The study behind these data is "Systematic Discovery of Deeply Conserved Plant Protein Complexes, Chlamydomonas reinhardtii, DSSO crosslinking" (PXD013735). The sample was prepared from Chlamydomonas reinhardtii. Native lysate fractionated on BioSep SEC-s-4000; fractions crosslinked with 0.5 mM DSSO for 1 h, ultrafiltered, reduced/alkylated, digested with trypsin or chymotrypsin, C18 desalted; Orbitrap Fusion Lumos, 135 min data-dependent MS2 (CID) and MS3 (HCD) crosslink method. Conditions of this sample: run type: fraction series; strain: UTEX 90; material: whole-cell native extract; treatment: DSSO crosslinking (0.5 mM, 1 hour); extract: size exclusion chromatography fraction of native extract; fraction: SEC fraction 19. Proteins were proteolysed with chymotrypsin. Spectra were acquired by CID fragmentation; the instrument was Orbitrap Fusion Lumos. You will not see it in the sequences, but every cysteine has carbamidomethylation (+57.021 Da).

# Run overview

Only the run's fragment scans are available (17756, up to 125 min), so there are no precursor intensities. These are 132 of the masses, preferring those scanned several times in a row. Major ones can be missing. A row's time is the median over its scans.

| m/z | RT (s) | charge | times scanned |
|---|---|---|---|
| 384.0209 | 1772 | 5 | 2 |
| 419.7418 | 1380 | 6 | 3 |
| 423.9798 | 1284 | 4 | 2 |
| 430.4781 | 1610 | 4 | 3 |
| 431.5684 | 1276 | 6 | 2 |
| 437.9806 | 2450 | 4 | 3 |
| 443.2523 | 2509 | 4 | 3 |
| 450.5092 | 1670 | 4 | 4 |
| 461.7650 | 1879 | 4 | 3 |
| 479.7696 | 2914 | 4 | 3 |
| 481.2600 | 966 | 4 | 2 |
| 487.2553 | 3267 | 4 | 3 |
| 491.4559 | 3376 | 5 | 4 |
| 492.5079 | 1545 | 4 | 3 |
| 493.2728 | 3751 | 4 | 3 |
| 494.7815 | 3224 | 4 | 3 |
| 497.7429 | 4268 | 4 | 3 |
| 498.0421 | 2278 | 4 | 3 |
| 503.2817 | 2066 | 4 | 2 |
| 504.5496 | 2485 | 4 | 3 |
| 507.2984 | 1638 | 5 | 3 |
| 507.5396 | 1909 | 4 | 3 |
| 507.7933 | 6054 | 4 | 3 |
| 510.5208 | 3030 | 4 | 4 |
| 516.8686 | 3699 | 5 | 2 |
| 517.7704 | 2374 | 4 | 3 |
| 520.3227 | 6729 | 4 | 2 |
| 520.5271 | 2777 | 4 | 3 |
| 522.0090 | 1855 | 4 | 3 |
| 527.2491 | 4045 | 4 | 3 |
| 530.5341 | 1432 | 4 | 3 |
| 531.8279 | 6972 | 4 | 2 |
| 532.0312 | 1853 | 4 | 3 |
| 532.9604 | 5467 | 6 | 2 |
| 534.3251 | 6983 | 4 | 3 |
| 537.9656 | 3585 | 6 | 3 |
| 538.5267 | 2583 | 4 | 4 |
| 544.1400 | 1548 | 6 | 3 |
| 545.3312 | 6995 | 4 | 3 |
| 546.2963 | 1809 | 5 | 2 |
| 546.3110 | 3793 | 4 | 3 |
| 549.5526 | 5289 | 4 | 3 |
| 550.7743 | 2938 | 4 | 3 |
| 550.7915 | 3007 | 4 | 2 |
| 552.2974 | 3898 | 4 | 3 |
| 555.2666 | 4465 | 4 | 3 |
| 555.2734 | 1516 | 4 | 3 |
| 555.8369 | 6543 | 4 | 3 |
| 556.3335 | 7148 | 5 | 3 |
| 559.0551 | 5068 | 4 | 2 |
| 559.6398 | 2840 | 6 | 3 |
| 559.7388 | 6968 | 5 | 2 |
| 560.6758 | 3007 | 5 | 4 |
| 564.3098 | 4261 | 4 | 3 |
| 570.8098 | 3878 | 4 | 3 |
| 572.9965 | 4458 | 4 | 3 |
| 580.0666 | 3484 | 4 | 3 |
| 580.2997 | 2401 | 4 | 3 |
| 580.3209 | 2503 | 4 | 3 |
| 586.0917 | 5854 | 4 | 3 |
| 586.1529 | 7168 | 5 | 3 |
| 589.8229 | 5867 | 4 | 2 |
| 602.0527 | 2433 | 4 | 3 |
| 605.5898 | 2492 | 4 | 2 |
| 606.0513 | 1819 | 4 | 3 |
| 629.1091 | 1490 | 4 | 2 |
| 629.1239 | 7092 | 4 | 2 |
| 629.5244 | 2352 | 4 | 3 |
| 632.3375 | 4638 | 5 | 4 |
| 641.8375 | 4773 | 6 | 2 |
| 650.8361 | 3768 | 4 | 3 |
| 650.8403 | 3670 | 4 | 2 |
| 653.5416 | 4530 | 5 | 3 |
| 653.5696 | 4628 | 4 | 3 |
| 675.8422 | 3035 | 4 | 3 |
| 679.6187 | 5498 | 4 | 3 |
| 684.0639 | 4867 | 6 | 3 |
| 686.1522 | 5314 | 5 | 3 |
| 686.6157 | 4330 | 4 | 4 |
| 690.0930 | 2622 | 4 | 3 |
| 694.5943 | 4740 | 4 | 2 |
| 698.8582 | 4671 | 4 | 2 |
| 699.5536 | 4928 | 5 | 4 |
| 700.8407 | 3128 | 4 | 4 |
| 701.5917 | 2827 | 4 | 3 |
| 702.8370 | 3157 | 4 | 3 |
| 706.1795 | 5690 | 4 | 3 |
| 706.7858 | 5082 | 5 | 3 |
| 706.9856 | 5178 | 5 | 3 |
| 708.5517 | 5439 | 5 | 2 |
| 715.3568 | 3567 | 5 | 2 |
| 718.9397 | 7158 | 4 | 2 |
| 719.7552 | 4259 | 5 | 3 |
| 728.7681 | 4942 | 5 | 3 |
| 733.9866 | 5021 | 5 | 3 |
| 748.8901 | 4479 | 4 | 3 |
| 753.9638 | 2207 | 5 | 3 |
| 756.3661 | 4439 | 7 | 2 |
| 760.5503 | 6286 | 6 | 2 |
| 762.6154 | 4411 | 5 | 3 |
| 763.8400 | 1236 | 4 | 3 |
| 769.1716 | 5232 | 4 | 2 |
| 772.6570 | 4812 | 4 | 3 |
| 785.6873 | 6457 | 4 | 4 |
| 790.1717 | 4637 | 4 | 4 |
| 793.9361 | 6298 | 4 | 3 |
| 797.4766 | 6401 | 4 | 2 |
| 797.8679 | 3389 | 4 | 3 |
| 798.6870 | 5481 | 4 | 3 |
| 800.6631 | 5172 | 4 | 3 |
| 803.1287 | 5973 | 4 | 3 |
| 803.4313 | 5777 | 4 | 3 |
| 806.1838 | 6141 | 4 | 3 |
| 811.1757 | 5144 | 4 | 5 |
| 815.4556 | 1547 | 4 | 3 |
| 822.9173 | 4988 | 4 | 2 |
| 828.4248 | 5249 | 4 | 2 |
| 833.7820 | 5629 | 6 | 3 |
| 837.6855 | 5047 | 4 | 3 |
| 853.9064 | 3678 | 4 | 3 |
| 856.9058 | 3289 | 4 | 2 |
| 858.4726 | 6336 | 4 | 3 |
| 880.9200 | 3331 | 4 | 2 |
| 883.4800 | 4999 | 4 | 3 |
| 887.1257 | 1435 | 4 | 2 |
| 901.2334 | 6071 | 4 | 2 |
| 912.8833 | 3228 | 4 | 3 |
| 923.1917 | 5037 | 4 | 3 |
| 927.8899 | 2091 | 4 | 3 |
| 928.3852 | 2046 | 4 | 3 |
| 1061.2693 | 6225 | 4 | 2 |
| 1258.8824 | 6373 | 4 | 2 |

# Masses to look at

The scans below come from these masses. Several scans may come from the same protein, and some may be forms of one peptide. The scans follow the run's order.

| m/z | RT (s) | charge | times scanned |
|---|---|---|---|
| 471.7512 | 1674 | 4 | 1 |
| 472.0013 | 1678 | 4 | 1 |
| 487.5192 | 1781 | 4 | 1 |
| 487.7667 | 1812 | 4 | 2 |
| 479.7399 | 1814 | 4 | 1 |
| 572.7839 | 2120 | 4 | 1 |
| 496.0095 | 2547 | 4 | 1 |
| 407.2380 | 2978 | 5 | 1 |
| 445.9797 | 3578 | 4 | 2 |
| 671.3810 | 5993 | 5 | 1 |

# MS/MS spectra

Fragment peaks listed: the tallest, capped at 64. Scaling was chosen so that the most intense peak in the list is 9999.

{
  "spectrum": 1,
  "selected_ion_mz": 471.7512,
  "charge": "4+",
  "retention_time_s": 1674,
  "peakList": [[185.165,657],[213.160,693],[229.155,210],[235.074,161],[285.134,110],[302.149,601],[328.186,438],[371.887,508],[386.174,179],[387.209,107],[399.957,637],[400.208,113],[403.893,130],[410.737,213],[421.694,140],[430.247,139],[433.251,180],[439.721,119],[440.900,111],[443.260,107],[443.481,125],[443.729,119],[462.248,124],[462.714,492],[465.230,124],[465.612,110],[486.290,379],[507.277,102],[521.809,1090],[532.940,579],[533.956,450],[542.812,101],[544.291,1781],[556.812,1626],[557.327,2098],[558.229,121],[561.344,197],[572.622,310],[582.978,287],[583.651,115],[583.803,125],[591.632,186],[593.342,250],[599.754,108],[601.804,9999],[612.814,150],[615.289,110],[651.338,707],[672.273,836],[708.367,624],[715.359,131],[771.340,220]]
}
Fragment ions:
486.290  y(9)(2+)
521.809  y(10)(2+) +A
557.327  y(11)(2+) +A
371.887  y(11)(3+)
533.956  y(16)(3+)
582.978  y(17)(3+) +F
285.134  b(2) +HF
558.229  b(5) +SAD
672.273  b(6) +N
771.340  b(7) +V
386.174  b(7)(2+)
421.694  b(8)(2+) +A
Putative peptide: HFSADNVAAGKEAARRAL
Assignment confidence: 0.90
Source protein: starch synthase (CHLRE_13g579598v5, A0A2K3D094)

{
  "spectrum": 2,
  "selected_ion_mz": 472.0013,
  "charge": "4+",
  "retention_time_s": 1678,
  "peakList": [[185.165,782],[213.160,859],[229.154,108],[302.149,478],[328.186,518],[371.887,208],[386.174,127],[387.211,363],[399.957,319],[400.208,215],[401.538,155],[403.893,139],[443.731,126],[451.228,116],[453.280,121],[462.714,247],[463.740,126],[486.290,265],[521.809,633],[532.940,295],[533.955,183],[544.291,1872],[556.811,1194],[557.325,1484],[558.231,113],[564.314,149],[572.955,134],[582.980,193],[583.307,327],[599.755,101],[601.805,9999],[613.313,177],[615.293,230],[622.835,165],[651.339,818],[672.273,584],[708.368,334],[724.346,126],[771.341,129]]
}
Fragment ions:
486.290  y(9)(2+)
521.809  y(10)(2+) +A
557.325  y(11)(2+) +A
371.887  y(11)(3+)
533.955  y(16)(3+)
582.980  y(17)(3+) +F
558.231  b(5)
672.273  b(6) +N
771.341  b(7) +V
386.174  b(7)(2+)
Putative peptide: HFSADNVAAGKEAARRAL at M+1
Assignment confidence: 0.90
Source protein: starch synthase (CHLRE_13g579598v5, A0A2K3D094)

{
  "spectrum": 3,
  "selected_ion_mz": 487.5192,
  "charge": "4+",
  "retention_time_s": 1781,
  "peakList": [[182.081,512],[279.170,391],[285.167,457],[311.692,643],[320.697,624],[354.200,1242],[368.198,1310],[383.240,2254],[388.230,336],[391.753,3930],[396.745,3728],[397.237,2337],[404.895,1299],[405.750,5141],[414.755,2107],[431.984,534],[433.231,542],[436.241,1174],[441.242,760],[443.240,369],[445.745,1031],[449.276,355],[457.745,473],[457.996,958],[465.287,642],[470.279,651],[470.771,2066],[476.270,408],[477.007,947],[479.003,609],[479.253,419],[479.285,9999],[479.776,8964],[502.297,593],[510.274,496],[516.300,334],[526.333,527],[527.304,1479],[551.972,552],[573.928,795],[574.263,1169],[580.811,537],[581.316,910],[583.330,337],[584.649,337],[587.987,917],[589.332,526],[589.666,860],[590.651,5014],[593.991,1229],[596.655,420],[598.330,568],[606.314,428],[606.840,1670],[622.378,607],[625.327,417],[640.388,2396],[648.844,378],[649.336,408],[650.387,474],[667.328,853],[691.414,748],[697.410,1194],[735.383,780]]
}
Fragment ions:
182.081  y(1) +Y
650.387  y(5)
606.840  y(11)(2+)
404.895  y(11)(3+)
598.330  b(6)
735.383  b(7) +H
368.198  b(7)(2+)
580.811  b(12)(2+)
649.336  b(13)(2+) +H
433.231  b(13)(3+)
589.332  b(17)(3+)
589.666  b(17)(3+) M+1
Putative peptide: AREIAGHPSVAAHLNKLY
Assignment confidence: 0.90
Source protein: starch synthase (CHLRE_13g579598v5, A0A2K3D094)

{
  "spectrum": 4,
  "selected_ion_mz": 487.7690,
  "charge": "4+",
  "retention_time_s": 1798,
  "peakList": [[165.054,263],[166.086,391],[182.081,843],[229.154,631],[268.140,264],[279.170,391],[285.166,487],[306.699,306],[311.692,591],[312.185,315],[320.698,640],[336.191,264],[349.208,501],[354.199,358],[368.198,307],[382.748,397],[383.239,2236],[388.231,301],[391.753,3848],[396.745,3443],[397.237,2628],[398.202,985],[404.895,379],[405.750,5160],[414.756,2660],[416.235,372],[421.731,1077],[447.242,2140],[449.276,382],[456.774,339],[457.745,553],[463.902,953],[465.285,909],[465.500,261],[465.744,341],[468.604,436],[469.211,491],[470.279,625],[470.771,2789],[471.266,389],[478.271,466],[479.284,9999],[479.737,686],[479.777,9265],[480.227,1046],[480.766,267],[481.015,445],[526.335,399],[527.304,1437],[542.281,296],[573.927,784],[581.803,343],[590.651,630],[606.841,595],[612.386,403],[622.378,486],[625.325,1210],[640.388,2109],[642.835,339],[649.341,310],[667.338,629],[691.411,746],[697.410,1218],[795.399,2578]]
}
Fragment ions:
182.081  y(1) +Y
606.841  y(11)(2+)
404.895  y(11)(3+)
368.198  b(7)(2+)
649.341  b(13)(2+)
Putative peptide: AREIAGHPSVAAHLNKLY at M+1
Assignment confidence: 0.40
Source protein: starch synthase (CHLRE_13g579598v5, A0A2K3D094), if the peptide is right

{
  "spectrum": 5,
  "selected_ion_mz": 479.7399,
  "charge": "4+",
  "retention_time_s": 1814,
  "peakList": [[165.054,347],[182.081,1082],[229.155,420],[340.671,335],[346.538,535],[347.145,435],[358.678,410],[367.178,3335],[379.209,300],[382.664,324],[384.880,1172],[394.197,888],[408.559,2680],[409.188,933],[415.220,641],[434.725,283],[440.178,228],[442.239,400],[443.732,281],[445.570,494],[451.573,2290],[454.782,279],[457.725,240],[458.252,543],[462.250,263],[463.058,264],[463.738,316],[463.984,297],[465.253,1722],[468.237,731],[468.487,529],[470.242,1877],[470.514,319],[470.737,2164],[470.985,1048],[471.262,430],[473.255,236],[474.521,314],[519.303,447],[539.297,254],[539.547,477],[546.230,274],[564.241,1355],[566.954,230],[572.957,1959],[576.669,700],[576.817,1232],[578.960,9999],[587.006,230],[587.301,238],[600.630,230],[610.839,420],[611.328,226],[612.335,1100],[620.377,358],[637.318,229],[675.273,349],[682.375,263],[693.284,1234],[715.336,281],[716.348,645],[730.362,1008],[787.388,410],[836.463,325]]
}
Fragment ions:
182.081  y(1) +Y
564.241  y(5)
693.284  y(6) +E
347.145  y(6)(2+)
382.664  y(7)(2+) +A
440.178  y(8)(2+) +D
454.782  b(7)(2+)
519.303  b(8)(2+) +E
346.538  b(8)(3+)
576.817  b(9)(2+) +D
384.880  b(9)(3+)
612.335  b(10)(2+) +A
408.559  b(10)(3+)
451.573  b(11)(3+) +E
578.960  b(15)(3+)
546.230  y(5)-18
675.273  y(6)-18
Putative peptide: RVVRHFLEDAESHGTY
Assignment confidence: 0.90
Source protein: Protease Do-like PDZ domain-containing protein (CHLRE_14g617600v5, A8HNV3)

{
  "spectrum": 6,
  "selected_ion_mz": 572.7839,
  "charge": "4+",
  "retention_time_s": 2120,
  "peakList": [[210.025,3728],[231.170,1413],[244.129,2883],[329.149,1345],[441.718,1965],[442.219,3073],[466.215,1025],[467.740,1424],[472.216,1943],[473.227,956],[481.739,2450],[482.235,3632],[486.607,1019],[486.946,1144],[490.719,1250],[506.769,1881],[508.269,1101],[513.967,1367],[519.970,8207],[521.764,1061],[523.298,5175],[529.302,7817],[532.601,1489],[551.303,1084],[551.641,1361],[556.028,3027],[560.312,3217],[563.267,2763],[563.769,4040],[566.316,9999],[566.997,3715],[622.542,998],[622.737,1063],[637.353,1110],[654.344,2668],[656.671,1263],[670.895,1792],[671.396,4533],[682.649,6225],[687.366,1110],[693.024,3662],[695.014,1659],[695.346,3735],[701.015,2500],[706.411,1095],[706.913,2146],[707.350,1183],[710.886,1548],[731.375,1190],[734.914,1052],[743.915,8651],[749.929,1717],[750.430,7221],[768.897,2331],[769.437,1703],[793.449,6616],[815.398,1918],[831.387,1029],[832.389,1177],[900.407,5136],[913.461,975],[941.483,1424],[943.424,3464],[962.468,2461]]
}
Fragment ions:
490.719  y(7)(2+)
831.387  y(15)(2+)
682.649  y(19)(3+)
654.344  b(14)(2+)
710.886  b(15)(2+) +I
656.671  b(19)(3+)
695.014  b(20)(3+) +D
695.346  b(20)(3+) M+1
Putative peptide: LKNQAAPGGRGAADIIHCHDW at M+1
Assignment confidence: 0.30
Source protein: starch synthase (CHLRE_13g579598v5, A0A2K3D094), if the peptide is right

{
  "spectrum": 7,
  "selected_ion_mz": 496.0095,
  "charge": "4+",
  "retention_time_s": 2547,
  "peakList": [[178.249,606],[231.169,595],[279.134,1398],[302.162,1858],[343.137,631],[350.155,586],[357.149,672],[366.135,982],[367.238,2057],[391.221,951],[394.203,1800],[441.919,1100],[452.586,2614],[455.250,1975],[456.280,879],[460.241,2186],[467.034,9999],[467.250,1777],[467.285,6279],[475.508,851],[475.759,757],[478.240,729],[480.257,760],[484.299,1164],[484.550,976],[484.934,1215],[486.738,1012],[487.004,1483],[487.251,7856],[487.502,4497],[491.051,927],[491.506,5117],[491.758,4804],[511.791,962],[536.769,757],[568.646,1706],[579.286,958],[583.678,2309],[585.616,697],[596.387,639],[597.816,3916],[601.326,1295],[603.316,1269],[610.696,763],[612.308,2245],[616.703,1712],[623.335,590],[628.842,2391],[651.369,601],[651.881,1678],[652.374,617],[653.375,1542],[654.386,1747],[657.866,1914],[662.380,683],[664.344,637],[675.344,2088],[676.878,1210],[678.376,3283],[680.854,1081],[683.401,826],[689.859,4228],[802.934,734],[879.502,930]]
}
Fragment ions:
391.221  y(6)(2+)
455.250  y(8)(2+) +GA
511.791  y(9)(2+) +L
597.816  y(11)(2+) +GD
689.859  y(13)(2+) +PS
460.241  y(13)(3+)
456.280  b(4)
603.316  b(5) +M[+15.9949]
302.162  b(5)(2+)
394.203  b(7)(2+) +PS
536.769  b(10)(2+) +GDL
680.854  y(13)-18(2+)
491.506  parent-18(4+)
491.758  parent-17(4+)
Putative peptide: KVLDM[+15.9949]PSGDLGAPAFRKY
Assignment confidence: 0.90
Source protein: serine--tRNA ligase (CHLRE_02g082877v5, A0A2K3E0P9)

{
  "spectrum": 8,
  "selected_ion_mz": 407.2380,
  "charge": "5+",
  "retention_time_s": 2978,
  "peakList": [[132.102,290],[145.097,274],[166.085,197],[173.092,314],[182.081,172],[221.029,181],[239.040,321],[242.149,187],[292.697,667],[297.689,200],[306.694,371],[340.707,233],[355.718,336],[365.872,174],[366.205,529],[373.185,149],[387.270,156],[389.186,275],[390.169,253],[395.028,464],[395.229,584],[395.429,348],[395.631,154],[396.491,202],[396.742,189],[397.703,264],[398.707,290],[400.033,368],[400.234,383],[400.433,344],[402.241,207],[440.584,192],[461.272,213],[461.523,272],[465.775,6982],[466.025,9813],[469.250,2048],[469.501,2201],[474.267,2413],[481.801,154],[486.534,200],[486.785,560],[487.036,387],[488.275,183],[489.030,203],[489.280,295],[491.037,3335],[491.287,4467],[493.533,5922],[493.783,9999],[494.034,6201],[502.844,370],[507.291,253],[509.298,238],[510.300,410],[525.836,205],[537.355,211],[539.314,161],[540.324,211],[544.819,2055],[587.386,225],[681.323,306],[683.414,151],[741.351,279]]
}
Fragment ions:
182.081  y(1) +Y
402.241  y(9)(3+)
440.584  y(10)(3+) +D
474.267  y(11)(3+) +T
507.291  y(12)(3+) +V
173.092  b(2) +AT
400.234  b(4) +AR
306.694  b(6)(2+) +LV
297.689  b(6)-18(2+)
145.097  a(2)
Putative peptide: ATARLVTDKDLQLIRRY
Assignment confidence: 0.90
Source protein: V-type proton ATPase subunit H (CHLRE_01g027800v5, A8HQ97)

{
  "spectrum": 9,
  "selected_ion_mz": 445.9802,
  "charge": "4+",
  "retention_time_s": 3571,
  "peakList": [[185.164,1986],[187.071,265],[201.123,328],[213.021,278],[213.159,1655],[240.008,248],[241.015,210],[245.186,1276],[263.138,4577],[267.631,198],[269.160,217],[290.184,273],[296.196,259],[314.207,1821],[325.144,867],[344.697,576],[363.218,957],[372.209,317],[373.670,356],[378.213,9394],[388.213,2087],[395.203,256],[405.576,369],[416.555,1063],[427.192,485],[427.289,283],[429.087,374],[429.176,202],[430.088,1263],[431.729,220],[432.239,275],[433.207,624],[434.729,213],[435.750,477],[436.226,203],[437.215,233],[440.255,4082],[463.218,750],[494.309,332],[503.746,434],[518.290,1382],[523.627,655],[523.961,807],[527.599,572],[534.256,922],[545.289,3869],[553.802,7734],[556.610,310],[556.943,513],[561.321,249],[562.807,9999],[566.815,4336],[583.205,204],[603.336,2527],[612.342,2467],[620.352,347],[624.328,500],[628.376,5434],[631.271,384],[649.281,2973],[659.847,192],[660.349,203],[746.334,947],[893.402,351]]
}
Fragment ions:
269.160  y(2) +HL
494.309  y(4) +PK
344.697  y(6)(2+) +GH
388.213  y(7)(2+) +S
518.290  y(9)(2+) +FL
566.815  y(10)(2+) +P
378.213  y(10)(3+)
624.328  y(11)(2+) +D
416.555  y(11)(3+)
659.847  y(12)(2+) +A
527.599  y(14)(3+) +DF
556.610  y(15)(3+) +S
201.123  b(2) +IS
463.218  b(4) +DF
534.256  b(5) +A
649.281  b(6) +D
746.334  b(7) +P
893.402  b(8) +F
435.750  y(8)-18(2+)
631.271  b(6)-18
395.203  int. LSGH
556.943  y(15)(3+) M+1
660.349  y(12)(2+) M+1
Putative peptide: ISDFADPFLSGHPKHL
Assignment confidence: 0.99
Source protein: Phosphoglycerate dehydrogenase (CHLRE_07g344400v5, A0A2K3DKV5)

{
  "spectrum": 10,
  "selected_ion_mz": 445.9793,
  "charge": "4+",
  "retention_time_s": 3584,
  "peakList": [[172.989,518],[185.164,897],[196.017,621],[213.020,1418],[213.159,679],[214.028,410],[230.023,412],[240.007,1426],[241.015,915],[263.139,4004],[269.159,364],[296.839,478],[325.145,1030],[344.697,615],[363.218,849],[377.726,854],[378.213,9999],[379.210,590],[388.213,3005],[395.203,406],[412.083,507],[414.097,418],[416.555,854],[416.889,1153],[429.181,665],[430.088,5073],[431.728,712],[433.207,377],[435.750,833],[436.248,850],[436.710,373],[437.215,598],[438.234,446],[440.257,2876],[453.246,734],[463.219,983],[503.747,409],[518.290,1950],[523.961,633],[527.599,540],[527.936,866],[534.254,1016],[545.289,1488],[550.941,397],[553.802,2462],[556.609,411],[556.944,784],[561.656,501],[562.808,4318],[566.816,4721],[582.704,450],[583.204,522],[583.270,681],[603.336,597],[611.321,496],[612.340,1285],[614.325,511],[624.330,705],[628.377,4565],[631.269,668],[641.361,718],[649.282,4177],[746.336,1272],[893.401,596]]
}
Same precursor as scan 9 and at about the same time. The peaks in common include scan 9's y(7)(2+), y(9)(2+), y(10)(2+), y(10)(3+), y(11)(2+), y(11)(3+), y(14)(3+) and y(15)(3+).
Fragment ions:
269.159  y(2) +HL
344.697  y(6)(2+)
388.213  y(7)(2+) +S
296.839  y(8)(3+) +L
518.290  y(9)(2+) +F
566.816  y(10)(2+) +P
378.213  y(10)(3+)
624.330  y(11)(2+) +D
416.555  y(11)(3+)
527.599  y(14)(3+) +DFA
556.609  y(15)(3+) +S
463.219  b(4)
534.254  b(5) +A
649.282  b(6) +D
746.336  b(7) +P
893.401  b(8) +F
379.210  y(7)-18(2+)
435.750  y(8)-18(2+)
631.269  b(6)-18
395.203  int. LSGH
416.889  y(11)(3+) M+1
436.248  y(8)-18(2+) M+1
527.936  y(14)(3+) M+1
556.944  y(15)(3+) M+1
Putative peptide: ISDFADPFLSGHPKHL
Assignment confidence: 0.99
Source protein: Phosphoglycerate dehydrogenase (CHLRE_07g344400v5, A0A2K3DKV5)

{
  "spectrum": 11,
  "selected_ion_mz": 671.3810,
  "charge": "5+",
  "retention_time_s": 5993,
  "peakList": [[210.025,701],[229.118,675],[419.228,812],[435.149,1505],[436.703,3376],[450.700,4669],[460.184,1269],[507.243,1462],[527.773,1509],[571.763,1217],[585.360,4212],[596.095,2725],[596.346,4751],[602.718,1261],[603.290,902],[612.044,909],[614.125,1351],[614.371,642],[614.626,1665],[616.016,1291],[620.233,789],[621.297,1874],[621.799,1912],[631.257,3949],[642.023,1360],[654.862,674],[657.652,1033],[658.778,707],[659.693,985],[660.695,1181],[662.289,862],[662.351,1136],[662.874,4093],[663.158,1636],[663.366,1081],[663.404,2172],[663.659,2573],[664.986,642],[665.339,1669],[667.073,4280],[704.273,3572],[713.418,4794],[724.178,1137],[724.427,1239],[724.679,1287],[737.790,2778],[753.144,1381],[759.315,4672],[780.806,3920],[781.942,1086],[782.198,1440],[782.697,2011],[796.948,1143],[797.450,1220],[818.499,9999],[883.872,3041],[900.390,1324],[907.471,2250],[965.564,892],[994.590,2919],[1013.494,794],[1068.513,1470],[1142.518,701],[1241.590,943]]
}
Fragment ions:
667.073  y(17)(3+)
737.790  y(19)(3+) +VL
780.806  y(20)(3+) +E
818.499  y(21)(3+) +L
883.872  y(23)(3+) +PV
229.118  b(2) +VE
460.184  b(4) +AC
704.273  b(6) +PM[+15.9949]
900.390  b(8) +PV
1142.518  b(10) +LE
1241.590  b(11) +V
Putative peptide: VEACPM[+15.9949]PVLEVLPLIEEIRISRVKGKTLF
Assignment confidence: 0.90
Source protein: Light-independent protochlorophyllide reductase iron-sulfur ATP-binding protein (chlL, Q00469)

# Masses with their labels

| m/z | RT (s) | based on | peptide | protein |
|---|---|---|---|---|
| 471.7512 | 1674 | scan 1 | HFSADNVAAGKEAARRAL | starch synthase (A0A2K3D094) |
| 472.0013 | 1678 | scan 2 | HFSADNVAAGKEAARRAL at M+1 | starch synthase (A0A2K3D094) |
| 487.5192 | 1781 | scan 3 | AREIAGHPSVAAHLNKLY | starch synthase (A0A2K3D094) |
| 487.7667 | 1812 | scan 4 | AREIAGHPSVAAHLNKLY at M+1 (only a guess) | starch synthase (A0A2K3D094), if the peptide is right |
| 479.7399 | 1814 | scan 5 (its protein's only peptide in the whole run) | RVVRHFLEDAESHGTY | Protease Do-like PDZ domain-containing protein (A8HNV3) (rests on one peptide) |
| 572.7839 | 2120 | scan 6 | LKNQAAPGGRGAADIIHCHDW at M+1 (only a guess) | starch synthase (A0A2K3D094), if the peptide is right |
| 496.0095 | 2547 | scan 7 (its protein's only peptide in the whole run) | KVLDM[+15.9949]PSGDLGAPAFRKY | serine--tRNA ligase (A0A2K3E0P9) (rests on one peptide) |
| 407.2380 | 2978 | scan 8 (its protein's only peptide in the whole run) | ATARLVTDKDLQLIRRY | V-type proton ATPase subunit H (A8HQ97) (rests on one peptide) |
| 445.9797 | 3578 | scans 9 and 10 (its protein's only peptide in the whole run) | ISDFADPFLSGHPKHL | Phosphoglycerate dehydrogenase (A0A2K3DKV5) (rests on one peptide) |
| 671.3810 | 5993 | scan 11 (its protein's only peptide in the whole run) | VEACPM[+15.9949]PVLEVLPLIEEIRISRVKGKTLF | chlL (rests on one peptide) |

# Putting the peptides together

- Scans 1, 2 and 3: 2 peptides of starch synthase (CHLRE_13g579598v5, A0A2K3D094). These scans cover residues 152-169 and 191-208 of its 416 residues. Scans 4 and 6 may belong here too.